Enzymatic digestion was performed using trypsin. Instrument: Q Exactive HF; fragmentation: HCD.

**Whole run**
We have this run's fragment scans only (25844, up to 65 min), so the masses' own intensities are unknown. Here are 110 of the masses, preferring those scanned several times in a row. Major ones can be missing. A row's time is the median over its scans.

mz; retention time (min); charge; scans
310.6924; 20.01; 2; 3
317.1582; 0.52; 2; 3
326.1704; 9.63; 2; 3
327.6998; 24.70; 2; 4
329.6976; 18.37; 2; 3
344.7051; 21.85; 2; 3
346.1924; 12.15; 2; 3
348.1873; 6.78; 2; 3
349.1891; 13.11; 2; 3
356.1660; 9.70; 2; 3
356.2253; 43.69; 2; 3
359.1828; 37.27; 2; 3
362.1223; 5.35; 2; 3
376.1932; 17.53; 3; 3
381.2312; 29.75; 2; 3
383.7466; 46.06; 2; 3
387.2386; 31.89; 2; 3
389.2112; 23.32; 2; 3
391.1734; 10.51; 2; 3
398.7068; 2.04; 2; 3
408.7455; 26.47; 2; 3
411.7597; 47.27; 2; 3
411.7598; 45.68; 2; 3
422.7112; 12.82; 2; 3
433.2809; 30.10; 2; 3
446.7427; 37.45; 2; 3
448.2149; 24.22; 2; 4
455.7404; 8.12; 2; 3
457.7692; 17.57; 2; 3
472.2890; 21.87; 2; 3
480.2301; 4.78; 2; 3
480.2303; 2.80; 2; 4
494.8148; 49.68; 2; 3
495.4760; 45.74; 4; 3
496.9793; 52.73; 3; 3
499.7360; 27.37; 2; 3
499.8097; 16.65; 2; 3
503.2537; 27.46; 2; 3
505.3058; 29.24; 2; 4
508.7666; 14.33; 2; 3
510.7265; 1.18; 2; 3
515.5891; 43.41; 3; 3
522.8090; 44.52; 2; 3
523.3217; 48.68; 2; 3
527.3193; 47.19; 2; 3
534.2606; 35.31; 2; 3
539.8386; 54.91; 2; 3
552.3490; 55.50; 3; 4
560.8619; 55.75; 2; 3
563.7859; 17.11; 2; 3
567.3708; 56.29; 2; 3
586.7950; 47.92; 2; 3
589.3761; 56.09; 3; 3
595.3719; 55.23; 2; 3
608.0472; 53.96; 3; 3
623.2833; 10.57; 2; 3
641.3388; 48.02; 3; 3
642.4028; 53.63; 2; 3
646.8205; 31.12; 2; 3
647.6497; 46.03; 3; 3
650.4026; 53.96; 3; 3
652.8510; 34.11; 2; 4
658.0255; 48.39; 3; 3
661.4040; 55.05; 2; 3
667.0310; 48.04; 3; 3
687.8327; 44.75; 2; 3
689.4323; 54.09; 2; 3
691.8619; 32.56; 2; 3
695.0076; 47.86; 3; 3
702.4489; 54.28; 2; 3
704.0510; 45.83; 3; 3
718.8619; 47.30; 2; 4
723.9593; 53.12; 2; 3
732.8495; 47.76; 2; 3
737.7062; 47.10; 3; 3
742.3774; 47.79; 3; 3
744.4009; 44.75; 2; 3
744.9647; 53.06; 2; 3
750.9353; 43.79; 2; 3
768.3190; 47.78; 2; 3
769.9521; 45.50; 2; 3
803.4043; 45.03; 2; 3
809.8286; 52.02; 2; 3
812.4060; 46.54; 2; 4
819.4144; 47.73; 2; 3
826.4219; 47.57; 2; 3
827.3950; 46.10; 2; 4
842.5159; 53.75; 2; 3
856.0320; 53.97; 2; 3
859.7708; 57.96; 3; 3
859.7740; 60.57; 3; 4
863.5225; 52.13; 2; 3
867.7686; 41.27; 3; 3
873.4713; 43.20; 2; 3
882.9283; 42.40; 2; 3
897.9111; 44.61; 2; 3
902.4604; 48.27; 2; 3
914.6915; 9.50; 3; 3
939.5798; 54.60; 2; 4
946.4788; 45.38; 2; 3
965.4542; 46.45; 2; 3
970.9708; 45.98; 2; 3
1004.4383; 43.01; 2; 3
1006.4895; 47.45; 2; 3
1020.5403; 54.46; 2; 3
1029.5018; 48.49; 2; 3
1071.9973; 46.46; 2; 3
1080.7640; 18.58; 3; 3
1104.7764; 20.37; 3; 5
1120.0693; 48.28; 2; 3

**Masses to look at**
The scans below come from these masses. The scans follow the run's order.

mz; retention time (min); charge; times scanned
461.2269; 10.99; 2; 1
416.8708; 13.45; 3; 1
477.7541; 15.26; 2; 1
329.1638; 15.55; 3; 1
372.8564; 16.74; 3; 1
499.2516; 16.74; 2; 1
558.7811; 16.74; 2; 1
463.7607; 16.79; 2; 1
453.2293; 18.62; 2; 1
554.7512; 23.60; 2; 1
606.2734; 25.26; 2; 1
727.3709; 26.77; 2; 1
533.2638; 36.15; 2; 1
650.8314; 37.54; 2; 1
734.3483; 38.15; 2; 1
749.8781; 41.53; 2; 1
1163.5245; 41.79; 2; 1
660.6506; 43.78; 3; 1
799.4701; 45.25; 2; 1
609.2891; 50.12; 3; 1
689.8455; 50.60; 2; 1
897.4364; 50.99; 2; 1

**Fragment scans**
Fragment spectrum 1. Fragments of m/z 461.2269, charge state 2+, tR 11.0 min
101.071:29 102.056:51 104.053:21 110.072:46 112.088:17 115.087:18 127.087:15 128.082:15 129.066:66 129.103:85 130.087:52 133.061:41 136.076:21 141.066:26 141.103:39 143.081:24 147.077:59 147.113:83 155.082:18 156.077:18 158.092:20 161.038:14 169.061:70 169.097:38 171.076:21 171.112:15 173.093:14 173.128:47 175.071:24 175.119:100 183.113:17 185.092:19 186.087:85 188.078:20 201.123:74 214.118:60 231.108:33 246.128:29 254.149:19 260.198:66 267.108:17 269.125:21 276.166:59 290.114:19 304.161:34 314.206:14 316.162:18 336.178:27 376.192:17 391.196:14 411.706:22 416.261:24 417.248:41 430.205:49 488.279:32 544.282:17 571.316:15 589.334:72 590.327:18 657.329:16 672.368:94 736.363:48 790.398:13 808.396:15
Peak assignments: y1 at 175.119; y2 at 304.161; y3 at 417.248; y4 at 488.279; y5 at 589.334; y6 at 736.363; b2 at 186.087; y5-H2O at 571.316; y6-CH4SO at 672.368; b2-NH3 at 169.061; b3-CH4SO at 269.125; a2 at 158.092; imm(Q) at 101.071; imm(E) at 102.056; imm(M) at 104.053; imm(R-NH3) at 112.088
Plausible peptides:
  GQM(ox)TALER - 0.99

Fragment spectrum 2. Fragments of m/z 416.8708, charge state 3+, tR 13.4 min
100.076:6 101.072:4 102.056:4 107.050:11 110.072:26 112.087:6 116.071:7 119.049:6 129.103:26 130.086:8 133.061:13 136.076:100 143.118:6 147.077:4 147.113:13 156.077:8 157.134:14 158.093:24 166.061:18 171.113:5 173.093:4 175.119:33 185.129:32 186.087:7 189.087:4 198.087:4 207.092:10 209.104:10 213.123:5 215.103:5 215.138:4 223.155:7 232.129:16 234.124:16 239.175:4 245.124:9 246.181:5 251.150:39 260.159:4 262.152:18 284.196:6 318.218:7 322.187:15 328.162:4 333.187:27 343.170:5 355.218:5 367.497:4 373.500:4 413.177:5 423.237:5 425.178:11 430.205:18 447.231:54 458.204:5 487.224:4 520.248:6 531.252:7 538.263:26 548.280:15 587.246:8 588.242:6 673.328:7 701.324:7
Peak assignments: y1 at 175.119; y2 at 262.152; y3 at 333.187; y4 at 447.231; y5 at 548.280; b2 at 251.150; b3 at 322.187; b4 at 423.237; b5 at 538.263; b6 at 701.324; y1-NH3 at 158.093; y2-NH3 at 245.124; y4-NH3 at 430.205; y5-NH3 at 531.252; b5-H2O at 520.248; a2 at 223.155; a6 at 673.328; internal-AT at 173.093; internal-NA at 186.087; internal-HA at 209.104; internal-HATD at 425.178; imm(H) at 110.072; imm(R-NH3) at 112.087; imm(Y) at 136.076
Plausible peptides:
  IHATDYTNASR - 0.99

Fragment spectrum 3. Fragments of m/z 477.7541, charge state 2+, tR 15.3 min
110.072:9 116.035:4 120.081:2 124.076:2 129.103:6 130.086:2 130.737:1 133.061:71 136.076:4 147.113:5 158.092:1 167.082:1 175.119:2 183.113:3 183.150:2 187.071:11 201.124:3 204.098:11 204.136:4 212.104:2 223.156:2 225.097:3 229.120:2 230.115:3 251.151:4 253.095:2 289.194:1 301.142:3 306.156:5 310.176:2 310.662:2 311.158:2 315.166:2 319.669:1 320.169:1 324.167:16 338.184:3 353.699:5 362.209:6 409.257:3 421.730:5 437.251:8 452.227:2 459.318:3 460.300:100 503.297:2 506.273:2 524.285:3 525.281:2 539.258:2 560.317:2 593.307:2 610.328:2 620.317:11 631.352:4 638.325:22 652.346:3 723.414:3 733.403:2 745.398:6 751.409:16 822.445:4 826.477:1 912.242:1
Peak assignments: y1 at 133.061; y2 at 204.098; b3 at 324.167; b4 at 437.251; b5 at 524.285; b6 at 638.325; b6++ at 319.669; b7 at 751.409; b8 at 822.445; y1-NH3 at 116.035; y2-NH3 at 187.071; b3-H2O at 306.156; b5-H2O at 506.273; b6-H2O at 620.317; b6-H2O++ at 310.662; b6-NH3++ at 311.158; b7-H2O at 733.403; a4 at 409.257; a6 at 610.328; a7 at 723.414; internal-IS-H2O at 183.113; internal-IS at 201.124; internal-HI-CO at 223.156; internal-SH at 225.097; internal-HI at 251.151; internal-ISN at 315.166; internal-SHI at 338.184; internal-HISN at 452.227; imm(H) at 110.072
Plausible peptides:
  VSHISNIAN - 0.99

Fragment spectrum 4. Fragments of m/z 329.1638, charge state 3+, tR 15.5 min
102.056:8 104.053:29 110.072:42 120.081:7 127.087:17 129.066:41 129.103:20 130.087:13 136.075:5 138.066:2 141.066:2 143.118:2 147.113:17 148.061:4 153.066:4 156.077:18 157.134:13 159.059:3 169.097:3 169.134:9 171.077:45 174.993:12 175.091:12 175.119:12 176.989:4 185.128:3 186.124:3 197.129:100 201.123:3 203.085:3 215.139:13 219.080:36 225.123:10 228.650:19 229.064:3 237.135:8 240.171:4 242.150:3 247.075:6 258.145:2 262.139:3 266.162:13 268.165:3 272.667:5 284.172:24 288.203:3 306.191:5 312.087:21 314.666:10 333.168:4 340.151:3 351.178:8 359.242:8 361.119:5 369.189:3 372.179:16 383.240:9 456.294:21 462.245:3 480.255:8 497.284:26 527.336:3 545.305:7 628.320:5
Peak assignments: y1 at 147.113; y2 at 284.172; y3 at 383.240; y4 at 497.284; y5 at 628.320; y5++ at 314.666; y6++ at 372.179; y1-H2O at 129.103; y1-NH3 at 130.087; y2-H2O at 266.162; y4-NH3 at 480.255; b2-H2O at 225.123; b3-H2O at 340.151; a1 at 102.056; a2 at 215.139; internal-NVH at 351.178; internal-DMN at 361.119; imm(M) at 104.053; imm(H) at 110.072
Plausible peptides:
  EIDMNVHK - 0.99

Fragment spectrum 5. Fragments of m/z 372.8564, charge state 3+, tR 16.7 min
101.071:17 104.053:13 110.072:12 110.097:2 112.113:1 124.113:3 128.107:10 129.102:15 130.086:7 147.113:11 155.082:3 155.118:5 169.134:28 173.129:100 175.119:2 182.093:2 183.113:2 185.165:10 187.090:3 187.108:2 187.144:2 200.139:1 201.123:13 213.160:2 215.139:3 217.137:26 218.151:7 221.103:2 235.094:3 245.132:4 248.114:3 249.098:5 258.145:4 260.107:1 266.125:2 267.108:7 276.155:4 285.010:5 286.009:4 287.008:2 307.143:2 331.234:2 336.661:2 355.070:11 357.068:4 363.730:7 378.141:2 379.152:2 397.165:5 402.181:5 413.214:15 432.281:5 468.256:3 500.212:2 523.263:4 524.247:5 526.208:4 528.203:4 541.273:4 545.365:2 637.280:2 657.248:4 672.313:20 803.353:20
Peak assignments: y1 at 147.113; y2 at 276.155; y3 at 413.214; y4 at 541.273; y5 at 672.313; y5++ at 336.661; y6 at 803.353; y6++ at 402.181; b2 at 201.123; y1-H2O at 129.102; y1-NH3 at 130.086; y2-H2O at 258.145; y4-H2O at 523.263; y4-NH3 at 524.247; b2-H2O at 183.113; a2 at 173.129; internal-VI-CO at 185.165; internal-VI at 213.160; internal-IM-CO at 217.137; internal-IM at 245.132; internal-HE-H2O at 249.098; internal-MQ at 260.107; internal-QH at 266.125; internal-HE at 267.108; internal-MQH at 397.165; internal-MQHE at 526.208; internal-MMQH at 528.203; imm(Q) at 101.071; imm(M) at 104.053; imm(H) at 110.072
Plausible peptides:
  TVIMMQHEK - 0.99

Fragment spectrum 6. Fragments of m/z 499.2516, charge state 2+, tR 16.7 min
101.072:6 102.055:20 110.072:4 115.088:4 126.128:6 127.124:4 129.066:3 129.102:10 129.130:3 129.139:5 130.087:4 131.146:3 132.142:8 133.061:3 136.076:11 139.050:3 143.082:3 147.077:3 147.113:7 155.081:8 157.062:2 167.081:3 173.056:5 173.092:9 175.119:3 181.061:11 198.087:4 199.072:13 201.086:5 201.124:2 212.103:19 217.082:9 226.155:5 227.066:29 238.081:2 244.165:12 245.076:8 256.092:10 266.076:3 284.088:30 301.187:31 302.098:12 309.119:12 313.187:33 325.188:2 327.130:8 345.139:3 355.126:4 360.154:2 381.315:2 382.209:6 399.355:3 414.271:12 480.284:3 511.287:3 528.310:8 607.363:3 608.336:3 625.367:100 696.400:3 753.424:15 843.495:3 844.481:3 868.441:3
Peak assignments: y1 at 147.113; y2 at 244.165; y3 at 301.187; y4 at 414.271; y5 at 528.310; y6 at 625.367; y6++ at 313.187; y7 at 696.400; y8 at 753.424; b2 at 245.076; b3 at 302.098; y1-H2O at 129.102; y1-NH3 at 130.087; y2-H2O at 226.155; y5-NH3 at 511.287; y6-NH3 at 608.336; b2-H2O at 227.066; b3-H2O at 284.088; b4-H2O at 355.126; a1 at 102.055; a2 at 217.082; internal-GA-CO at 101.072; internal-GA at 129.066; internal-GP at 155.081; internal-DG at 173.056; internal-PN at 212.103; internal-PNI at 325.188; internal-PNIG at 382.209
Plausible peptides:
  EDGAPNIGPK - 0.99

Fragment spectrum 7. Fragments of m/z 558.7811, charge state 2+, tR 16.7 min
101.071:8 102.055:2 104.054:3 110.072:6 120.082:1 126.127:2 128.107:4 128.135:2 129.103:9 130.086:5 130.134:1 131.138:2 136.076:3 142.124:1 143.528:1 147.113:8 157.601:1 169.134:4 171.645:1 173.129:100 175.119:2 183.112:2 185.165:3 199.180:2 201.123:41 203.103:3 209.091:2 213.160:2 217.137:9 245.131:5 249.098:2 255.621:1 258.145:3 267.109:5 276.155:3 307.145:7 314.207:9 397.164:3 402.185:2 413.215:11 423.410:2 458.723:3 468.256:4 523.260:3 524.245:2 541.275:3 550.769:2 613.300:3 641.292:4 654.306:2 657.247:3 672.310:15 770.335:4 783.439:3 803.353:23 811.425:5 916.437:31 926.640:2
Same neutral mass as scan 5, in a different charge state and at about the same time. Recurring here: scan 5's b2, y1, y2, y3, y4, y5, y6 and y6++.
Peak assignments: y1 at 147.113; y2 at 276.155; y3 at 413.215; y4 at 541.275; y5 at 672.310; y6 at 803.353; y6++ at 402.185; y7 at 916.437; y7++ at 458.723; b2 at 201.123; b3 at 314.207; y1-H2O at 129.103; y1-NH3 at 130.086; y2-H2O at 258.145; y4-H2O at 523.260; y4-NH3 at 524.245; y5-H2O at 654.306; b2-H2O at 183.112; a2 at 173.129; internal-VI-CO at 185.165; internal-VI at 213.160; internal-IM-CO at 217.137; internal-IM at 245.131; internal-HE-H2O at 249.098; internal-HE at 267.109; internal-MQH at 397.164; imm(Q) at 101.071; imm(E) at 102.055; imm(M) at 104.054; imm(H) at 110.072
Plausible peptides:
  TVIMMQHEK - 0.99

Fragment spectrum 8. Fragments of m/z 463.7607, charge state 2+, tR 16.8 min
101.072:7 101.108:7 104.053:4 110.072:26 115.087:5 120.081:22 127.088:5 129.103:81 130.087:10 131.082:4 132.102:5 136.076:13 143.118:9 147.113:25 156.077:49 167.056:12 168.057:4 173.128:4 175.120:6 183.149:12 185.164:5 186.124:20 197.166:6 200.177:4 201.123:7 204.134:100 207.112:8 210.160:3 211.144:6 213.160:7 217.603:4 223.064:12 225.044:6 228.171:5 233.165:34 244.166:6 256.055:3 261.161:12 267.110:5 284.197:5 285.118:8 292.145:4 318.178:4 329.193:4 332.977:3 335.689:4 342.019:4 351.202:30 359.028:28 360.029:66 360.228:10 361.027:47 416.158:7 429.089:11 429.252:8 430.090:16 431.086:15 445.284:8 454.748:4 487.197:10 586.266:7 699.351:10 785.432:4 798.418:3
Peak assignments: y1 at 156.077; y2 at 285.118; y3 at 416.158; y4 at 487.197; y5 at 586.266; y6 at 699.351; y7 at 798.418; b2 at 228.171; y2-H2O at 267.110; b2-H2O at 210.160; b2-NH3 at 211.144; a1 at 101.108; a2 at 200.177; imm(M) at 104.053; imm(H) at 110.072
Plausible peptides:
  KVIVAMEH - 0.99

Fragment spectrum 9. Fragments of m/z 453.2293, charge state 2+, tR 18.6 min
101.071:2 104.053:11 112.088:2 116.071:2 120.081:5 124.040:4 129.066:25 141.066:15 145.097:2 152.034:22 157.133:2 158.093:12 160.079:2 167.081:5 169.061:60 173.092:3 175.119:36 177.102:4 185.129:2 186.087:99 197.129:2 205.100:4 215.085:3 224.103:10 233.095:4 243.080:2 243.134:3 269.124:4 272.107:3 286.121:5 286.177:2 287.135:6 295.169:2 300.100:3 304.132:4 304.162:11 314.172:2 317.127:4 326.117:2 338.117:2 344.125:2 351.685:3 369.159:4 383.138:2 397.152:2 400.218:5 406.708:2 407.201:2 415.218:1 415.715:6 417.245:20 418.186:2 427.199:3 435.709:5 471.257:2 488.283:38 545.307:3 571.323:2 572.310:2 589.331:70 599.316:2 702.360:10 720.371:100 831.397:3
Compared with scan 1, this peptide measures about 16.00 Da lighter. The peaks in common include scan 1's b2, y1, y2, y3, y4 and y5. Shifted by that mass: scan 1's y6 to 720.371.
Peak assignments: y1 at 175.119; y2 at 304.162; y3 at 417.245; y4 at 488.283; y5 at 589.331; y5++ at 295.169; y6 at 720.371; b2 at 186.087; b3 at 317.127; y2-NH3 at 287.135; y3-NH3 at 400.218; y4-NH3 at 471.257; y5-H2O at 571.323; y5-NH3 at 572.310; y6-H2O at 702.360; y6-H2O++ at 351.685; y7-NH3 at 831.397; y7-H2O++ at 415.715; b2-NH3 at 169.061; b3-NH3 at 300.100; a2 at 158.093; internal-TA-CO at 145.097; internal-AL-CO at 157.133; internal-TA at 173.092; internal-AL at 185.129; internal-MT-CO at 205.100; internal-MT-H2O at 215.085; internal-MT at 233.095; internal-LE at 243.134; internal-MTA-H2O at 286.121; internal-TAL at 286.177; internal-MTA at 304.132; internal-ALE at 314.172; internal-TALE at 415.218; imm(Q) at 101.071; imm(M) at 104.053; imm(R-NH3) at 112.088
Plausible peptides:
  GQMTALER - 0.99

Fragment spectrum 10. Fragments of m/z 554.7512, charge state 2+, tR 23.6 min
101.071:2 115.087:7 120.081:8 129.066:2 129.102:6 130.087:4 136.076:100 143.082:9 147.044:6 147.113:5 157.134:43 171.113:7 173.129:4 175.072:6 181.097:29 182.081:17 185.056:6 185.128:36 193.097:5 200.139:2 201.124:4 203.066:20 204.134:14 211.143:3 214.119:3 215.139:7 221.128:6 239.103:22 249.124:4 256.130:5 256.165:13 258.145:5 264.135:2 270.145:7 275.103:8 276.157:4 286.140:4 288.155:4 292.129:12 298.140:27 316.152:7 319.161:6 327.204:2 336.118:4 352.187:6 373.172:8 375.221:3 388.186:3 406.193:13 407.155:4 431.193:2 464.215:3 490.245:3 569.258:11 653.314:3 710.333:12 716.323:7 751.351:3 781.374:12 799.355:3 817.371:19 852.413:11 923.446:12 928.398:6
Peak assignments: y1 at 147.113; y2 at 204.134; y3 at 319.161; y4 at 406.193; y5 at 569.258; y6 at 716.323; y7 at 817.371; b2 at 292.129; y1-H2O at 129.102; y1-NH3 at 130.087; y4-H2O at 388.186; y7-H2O at 799.355; y8-NH3 at 928.398; y8-H2O++ at 464.215; b2-NH3 at 275.103; a2 at 264.135; imm(Q) at 101.071; imm(F) at 120.081; imm(Y) at 136.076
Plausible peptides:
  YQTFYSDGK - 0.99

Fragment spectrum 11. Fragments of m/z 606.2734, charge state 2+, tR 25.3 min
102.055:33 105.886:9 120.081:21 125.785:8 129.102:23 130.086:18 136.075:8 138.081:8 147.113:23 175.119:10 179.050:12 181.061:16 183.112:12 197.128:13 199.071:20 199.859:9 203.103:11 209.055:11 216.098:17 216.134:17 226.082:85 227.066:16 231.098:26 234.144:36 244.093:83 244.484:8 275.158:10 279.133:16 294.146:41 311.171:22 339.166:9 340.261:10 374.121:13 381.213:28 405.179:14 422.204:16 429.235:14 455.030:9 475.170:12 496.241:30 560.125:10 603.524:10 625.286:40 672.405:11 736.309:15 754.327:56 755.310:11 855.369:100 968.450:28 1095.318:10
Peak assignments: y1 at 147.113; y2 at 234.144; y3 at 381.213; y4 at 496.241; y5 at 625.286; y6 at 754.327; y7 at 855.369; y8 at 968.450; b2 at 244.093; y1-H2O at 129.102; y1-NH3 at 130.086; y2-H2O at 216.134; y6-H2O at 736.309; b2-H2O at 226.082; b2-NH3 at 227.066; b3-H2O at 339.166; a1 at 102.055; a2 at 216.098; internal-TE-CO at 203.103; internal-TE at 231.098; internal-EED at 374.121; internal-TEED at 475.170; imm(F) at 120.081
Plausible peptides:
  ENITEEDFSK - 0.99

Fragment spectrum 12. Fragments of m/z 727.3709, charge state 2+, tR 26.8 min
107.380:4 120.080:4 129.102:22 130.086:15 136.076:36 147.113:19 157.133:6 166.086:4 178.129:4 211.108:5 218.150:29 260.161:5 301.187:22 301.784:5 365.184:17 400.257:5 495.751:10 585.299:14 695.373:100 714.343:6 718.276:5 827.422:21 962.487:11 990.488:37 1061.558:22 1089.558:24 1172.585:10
Peak assignments: y1 at 147.113; y2 at 218.150; y3 at 365.184; b5 at 585.299; b6 at 714.343; b7 at 827.422; b8 at 990.488; b8++ at 495.751; b9 at 1089.558; y1-H2O at 129.102; y1-NH3 at 130.086; y3-CH4SO at 301.187; y4-CH4SO at 400.257; a2 at 157.133; a9 at 1061.558; p-CH4SO++ at 695.373; imm(Y) at 136.076
Plausible peptides:
  ALREDELYVM(ox)AK - 0.99

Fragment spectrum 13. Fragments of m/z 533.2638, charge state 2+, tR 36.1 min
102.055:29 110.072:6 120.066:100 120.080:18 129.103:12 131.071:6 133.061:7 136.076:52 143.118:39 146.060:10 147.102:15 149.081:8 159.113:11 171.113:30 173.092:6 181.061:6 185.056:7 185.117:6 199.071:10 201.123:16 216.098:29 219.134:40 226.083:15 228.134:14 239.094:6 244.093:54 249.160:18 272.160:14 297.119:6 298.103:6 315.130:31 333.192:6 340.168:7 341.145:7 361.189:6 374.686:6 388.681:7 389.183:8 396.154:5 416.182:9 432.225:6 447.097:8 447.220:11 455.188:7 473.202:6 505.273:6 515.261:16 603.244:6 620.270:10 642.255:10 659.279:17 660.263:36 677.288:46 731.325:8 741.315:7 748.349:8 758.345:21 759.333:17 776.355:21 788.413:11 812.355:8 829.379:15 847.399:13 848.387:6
Peak assignments: y1 at 120.066; y2 at 219.134; b2 at 244.093; b3 at 315.130; b4 at 416.182; b5 at 473.202; b6 at 620.270; b7 at 677.288; b8 at 776.355; b9 at 847.399; y1-H2O at 102.055; y2-H2O at 201.123; y3-H2O at 272.160; b2-H2O at 226.083; b3-H2O at 297.119; b3-NH3 at 298.103; b5-H2O at 455.188; b6-NH3 at 603.244; b7-H2O at 659.279; b7-NH3 at 660.263; b8-H2O at 758.345; b8-NH3 at 759.333; b9-H2O at 829.379; a2 at 216.098; internal-VA-CO at 143.118; internal-VA at 171.113; internal-AT at 173.092; internal-GVA at 228.134; internal-GFGV at 361.189; imm(F) at 120.080
Plausible peptides:
  NEATGFGVAVT - 0.99

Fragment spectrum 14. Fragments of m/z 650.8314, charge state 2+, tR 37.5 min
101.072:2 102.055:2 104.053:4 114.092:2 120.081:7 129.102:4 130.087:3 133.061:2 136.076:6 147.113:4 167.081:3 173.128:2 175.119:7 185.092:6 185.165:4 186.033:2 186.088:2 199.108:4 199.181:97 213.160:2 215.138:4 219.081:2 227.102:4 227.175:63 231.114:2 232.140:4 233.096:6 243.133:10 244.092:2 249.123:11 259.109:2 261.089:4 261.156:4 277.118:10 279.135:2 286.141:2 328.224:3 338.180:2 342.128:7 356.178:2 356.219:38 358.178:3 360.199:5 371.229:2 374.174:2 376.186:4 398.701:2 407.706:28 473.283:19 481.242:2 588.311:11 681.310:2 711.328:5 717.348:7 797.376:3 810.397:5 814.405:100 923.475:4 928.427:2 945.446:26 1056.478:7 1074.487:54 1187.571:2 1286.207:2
Peak assignments: y1 at 175.119; y2 at 232.140; y3 at 360.199; y4 at 473.283; y5 at 588.311; y6 at 717.348; y7 at 814.405; y7++ at 407.706; y8 at 945.446; y9 at 1074.487; y10 at 1187.571; b2 at 227.175; b3 at 356.219; y7-NH3 at 797.376; y7-H2O++ at 398.701; y8-NH3 at 928.427; y9-H2O at 1056.478; a2 at 199.181; a3 at 328.224; internal-QG at 186.088; internal-PE-CO at 199.108; internal-IE-CO at 215.138; internal-PE at 227.102; internal-EM-CO at 233.096; internal-IE at 243.133; internal-EM at 261.089; internal-PED at 342.128; internal-IEM at 374.174; imm(Q) at 101.072; imm(E) at 102.055; imm(M) at 104.053
Plausible peptides:
  LIEMPEDLQGR - 0.99

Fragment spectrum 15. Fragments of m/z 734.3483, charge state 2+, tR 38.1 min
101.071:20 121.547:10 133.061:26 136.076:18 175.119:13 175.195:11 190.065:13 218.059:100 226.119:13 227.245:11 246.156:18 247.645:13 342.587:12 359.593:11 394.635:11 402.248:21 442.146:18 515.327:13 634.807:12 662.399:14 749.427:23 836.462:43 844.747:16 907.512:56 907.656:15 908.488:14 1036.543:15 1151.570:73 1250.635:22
Peak assignments: y1 at 175.119; y2 at 246.156; y4 at 402.248; y5 at 515.327; y6 at 662.399; y7 at 749.427; y8 at 836.462; y10 at 1036.543; y11 at 1151.570; y12 at 1250.635; b2 at 218.059; a2 at 190.065
Plausible peptides:
  GC(cam)VDEASSFIGVAR - 0.99

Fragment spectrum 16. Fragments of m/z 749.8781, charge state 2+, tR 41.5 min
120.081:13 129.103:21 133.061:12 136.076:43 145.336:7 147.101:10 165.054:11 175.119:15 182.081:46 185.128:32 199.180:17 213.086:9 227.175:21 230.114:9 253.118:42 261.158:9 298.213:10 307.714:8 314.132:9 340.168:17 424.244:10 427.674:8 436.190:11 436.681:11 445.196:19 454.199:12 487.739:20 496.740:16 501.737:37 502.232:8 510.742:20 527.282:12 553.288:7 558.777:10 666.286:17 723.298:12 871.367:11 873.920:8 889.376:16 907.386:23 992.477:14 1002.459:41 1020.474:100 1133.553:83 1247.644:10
Peak assignments: y1 at 182.081; y2 at 253.118; b6 at 666.286; b7 at 723.298; b9 at 907.386; b9++ at 454.199; b10 at 1020.474; b10++ at 510.742; b11 at 1133.553; b9-H2O at 889.376; b9-H2O++ at 445.196; b10-H2O at 1002.459; b10-H2O++ at 501.737; b10-NH3++ at 502.232; a10 at 992.477; internal-IA at 185.128; internal-II-CO at 199.180; internal-II at 227.175; internal-IIA at 298.213; imm(Y) at 136.076
Plausible peptides:
  EAEAHQGPSIIIAY - 0.99

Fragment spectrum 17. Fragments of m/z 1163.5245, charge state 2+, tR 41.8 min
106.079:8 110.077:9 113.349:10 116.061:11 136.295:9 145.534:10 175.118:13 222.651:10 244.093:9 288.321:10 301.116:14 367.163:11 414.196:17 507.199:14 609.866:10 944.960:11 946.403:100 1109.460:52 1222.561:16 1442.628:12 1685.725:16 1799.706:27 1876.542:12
Peak assignments: y1 at 175.118; y4 at 507.199; y9 at 946.403; y10 at 1109.460; y11 at 1222.561; y13 at 1442.628; y15 at 1685.725; b4 at 414.196; internal-DQ at 244.093; internal-DQG at 301.116
Plausible peptides:
  IDQGLNENGYIYPGLGDC(cam)GDR - 0.90

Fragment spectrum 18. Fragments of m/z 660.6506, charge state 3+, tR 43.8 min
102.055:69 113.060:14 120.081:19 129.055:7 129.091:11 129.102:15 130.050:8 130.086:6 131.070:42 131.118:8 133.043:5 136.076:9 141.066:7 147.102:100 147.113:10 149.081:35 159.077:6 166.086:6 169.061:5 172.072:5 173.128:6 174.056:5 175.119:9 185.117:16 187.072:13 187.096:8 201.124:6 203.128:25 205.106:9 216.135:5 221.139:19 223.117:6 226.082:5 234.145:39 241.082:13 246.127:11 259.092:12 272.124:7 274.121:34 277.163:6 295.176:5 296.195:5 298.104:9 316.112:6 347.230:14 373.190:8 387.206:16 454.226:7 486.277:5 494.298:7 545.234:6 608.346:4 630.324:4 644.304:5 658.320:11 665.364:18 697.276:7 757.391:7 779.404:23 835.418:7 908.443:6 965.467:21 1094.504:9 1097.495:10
Peak assignments: y1 at 147.113; y2 at 234.145; y3 at 347.230; y4 at 494.298; y5 at 608.346; y6 at 665.364; y7 at 779.404; y8 at 908.443; y9 at 965.467; y10 at 1094.504; b2 at 274.121; b3 at 387.206; b4 at 486.277; b6 at 658.320; b7 at 757.391; y1-H2O at 129.102; y1-NH3 at 130.086; y2-H2O at 216.135; a2 at 246.127; a6 at 630.324; internal-VDG at 272.124; internal-EEG-H2O at 298.104; internal-EEG at 316.112; internal-C(cam)IV at 373.190; imm(E) at 102.055; imm(F) at 120.081; imm(C(cam)) at 133.043
Plausible peptides:
  IC(cam)IVDGVEEGENGNFLSK - 0.99

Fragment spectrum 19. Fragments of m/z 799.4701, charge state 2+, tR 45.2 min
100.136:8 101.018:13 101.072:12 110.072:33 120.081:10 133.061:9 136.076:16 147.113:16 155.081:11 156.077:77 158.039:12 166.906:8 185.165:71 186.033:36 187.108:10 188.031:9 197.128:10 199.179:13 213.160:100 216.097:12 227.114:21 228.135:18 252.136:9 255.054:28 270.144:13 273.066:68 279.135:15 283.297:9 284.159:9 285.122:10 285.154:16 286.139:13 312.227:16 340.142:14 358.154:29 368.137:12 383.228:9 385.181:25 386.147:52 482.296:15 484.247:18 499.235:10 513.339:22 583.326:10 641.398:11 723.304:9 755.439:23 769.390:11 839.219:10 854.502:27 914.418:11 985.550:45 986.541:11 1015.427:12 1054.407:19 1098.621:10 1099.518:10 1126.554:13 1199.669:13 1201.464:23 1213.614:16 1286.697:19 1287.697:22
Peak assignments: y1 at 147.113; y5 at 513.339; y6 at 641.398; y7 at 755.439; y8 at 854.502; y9 at 985.550; y10 at 1098.621; y11 at 1199.669; y12 at 1286.697; b2 at 213.160; b3 at 312.227; b5-H2O at 482.296; a2 at 185.165; imm(Q) at 101.072; y12 isotope at 1287.697
Plausible peptides:
  LVVSTIMVNQGPVLK - 0.99

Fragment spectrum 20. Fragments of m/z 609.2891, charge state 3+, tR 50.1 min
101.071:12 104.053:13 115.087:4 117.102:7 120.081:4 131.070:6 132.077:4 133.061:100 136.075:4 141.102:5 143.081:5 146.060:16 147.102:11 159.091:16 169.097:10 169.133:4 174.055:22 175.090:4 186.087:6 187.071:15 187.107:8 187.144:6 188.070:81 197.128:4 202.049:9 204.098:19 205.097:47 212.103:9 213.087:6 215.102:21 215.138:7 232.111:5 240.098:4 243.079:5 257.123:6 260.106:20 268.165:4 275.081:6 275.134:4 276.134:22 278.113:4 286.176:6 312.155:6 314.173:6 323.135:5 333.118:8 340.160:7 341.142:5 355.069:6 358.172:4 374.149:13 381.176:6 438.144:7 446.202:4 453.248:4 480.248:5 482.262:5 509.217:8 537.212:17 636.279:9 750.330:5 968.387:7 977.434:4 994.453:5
Peak assignments: y1 at 133.061; y2 at 204.098; y3 at 275.134; b2 at 260.106; b3 at 374.149; b4 at 537.212; b5 at 636.279; b6 at 750.330; b7 at 968.387; y2-H2O at 186.087; y2-NH3 at 187.071; y3-H2O at 257.123; a2 at 232.111; a4 at 509.217; internal-TIA-H2O at 268.165; internal-TIA at 286.176; internal-QQT-H2O at 340.160; internal-QQT at 358.172; internal-C(cam)NY at 438.144; internal-NW(diox)I at 446.202; imm(Q) at 101.071; imm(Y) at 136.075; imm(W) at 159.091
Plausible peptides:
  VC(cam)NYVNW(diox)IQQTIAAN - 0.90

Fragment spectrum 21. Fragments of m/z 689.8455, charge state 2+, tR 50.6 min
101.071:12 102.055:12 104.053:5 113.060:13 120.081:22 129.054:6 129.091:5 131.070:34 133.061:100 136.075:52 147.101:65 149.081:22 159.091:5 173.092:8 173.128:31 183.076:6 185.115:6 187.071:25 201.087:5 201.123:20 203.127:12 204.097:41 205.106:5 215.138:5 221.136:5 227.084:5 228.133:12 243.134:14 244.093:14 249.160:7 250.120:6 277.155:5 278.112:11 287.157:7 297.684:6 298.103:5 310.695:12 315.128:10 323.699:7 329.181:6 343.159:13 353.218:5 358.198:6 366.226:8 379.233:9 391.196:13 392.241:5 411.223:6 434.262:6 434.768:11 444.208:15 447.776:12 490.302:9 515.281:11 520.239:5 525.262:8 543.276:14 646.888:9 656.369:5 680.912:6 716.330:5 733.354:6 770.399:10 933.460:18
Peak assignments: y1 at 133.061; y2 at 204.097; b2 at 201.123; b3 at 329.181; b4 at 444.208; b5 at 543.276; b7 at 770.399; b8 at 933.460; y2-NH3 at 187.071; y3-H2O at 315.128; b5-H2O at 525.262; a2 at 173.128; a5 at 515.281; internal-EA-CO at 173.092; internal-EA-H2O at 183.076; internal-EA at 201.087; internal-IE-CO at 215.138; internal-VQ at 228.133; internal-IE at 243.134; internal-QD at 244.093; internal-YI-CO at 249.160; internal-NY-CO at 250.120; internal-YI at 277.155; internal-NY at 278.112; internal-VQD at 343.159; internal-INY at 391.196; internal-NYIE at 520.239; imm(Q) at 101.071; imm(E) at 102.055; imm(Y) at 136.075
Plausible peptides:
  TVQDVINYIEAN - 0.99

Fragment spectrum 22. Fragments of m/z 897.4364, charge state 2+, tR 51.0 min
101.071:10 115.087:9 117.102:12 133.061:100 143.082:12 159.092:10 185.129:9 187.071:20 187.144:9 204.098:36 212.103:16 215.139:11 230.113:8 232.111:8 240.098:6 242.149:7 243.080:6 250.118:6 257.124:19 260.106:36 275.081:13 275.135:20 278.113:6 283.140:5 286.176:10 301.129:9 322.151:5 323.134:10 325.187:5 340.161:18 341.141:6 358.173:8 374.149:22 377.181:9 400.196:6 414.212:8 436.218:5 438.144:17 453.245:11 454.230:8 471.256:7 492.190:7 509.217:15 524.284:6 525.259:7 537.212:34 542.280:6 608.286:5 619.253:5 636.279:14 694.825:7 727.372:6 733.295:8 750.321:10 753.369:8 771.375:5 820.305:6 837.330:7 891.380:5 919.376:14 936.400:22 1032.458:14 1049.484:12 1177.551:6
Against scan 20, this peptide measures about 31.99 Da lighter. Shared peaks include scan 20's b2, b3, b4, b5, b6, y1, y2 and y3. Shifted by that mass: scan 20's b7 to 936.400.
Peak assignments: y1 at 133.061; y2 at 204.098; y3 at 275.135; b2 at 260.106; b3 at 374.149; b4 at 537.212; b5 at 636.279; b6 at 750.321; b7 at 936.400; b8 at 1049.484; b9 at 1177.551; y2-NH3 at 187.071; y3-H2O at 257.124; y5-H2O at 471.256; y7-H2O at 727.372; b5-NH3 at 619.253; b6-NH3 at 733.295; b7-NH3 at 919.376; b8-NH3 at 1032.458; a2 at 232.111; a4 at 509.217; a5 at 608.286; internal-AA-CO at 115.087; internal-AA at 143.082; internal-IA at 185.129; internal-TI-CO at 187.144; internal-QT-H2O at 212.103; internal-TI at 215.139; internal-QT at 230.113; internal-IQ at 242.149; internal-NY-CO at 250.118; internal-C(cam)N at 275.081; internal-NY at 278.113; internal-TIA at 286.176; internal-NW at 301.129; internal-QQT-H2O at 340.161; internal-QQT at 358.173; internal-NYV at 377.181; internal-VNW at 400.196; internal-NWI at 414.212; internal-C(cam)NY at 438.144; imm(Q) at 101.071; imm(W) at 159.092
Plausible peptides:
  VC(cam)NYVNWIQQTIAAN - 0.99

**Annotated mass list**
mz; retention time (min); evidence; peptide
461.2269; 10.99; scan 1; GQM(ox)TALER
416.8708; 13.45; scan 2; IHATDYTNASR
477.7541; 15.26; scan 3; VSHISNIAN
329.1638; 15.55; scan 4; EIDMNVHK
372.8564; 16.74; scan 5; TVIMMQHEK
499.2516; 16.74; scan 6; EDGAPNIGPK
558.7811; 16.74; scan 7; TVIMMQHEK
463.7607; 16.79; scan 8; KVIVAMEH
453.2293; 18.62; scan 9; GQMTALER
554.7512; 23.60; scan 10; YQTFYSDGK
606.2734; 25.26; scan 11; ENITEEDFSK
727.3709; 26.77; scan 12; ALREDELYVM(ox)AK
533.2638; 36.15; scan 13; NEATGFGVAVT
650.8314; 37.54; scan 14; LIEMPEDLQGR
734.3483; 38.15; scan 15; GC(cam)VDEASSFIGVAR
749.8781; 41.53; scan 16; EAEAHQGPSIIIAY
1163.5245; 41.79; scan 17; IDQGLNENGYIYPGLGDC(cam)GDR
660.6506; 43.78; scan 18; IC(cam)IVDGVEEGENGNFLSK
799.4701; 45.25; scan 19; LVVSTIMVNQGPVLK
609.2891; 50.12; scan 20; VC(cam)NYVNW(diox)IQQTIAAN
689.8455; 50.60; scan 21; TVQDVINYIEAN
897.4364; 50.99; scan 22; VC(cam)NYVNWIQQTIAAN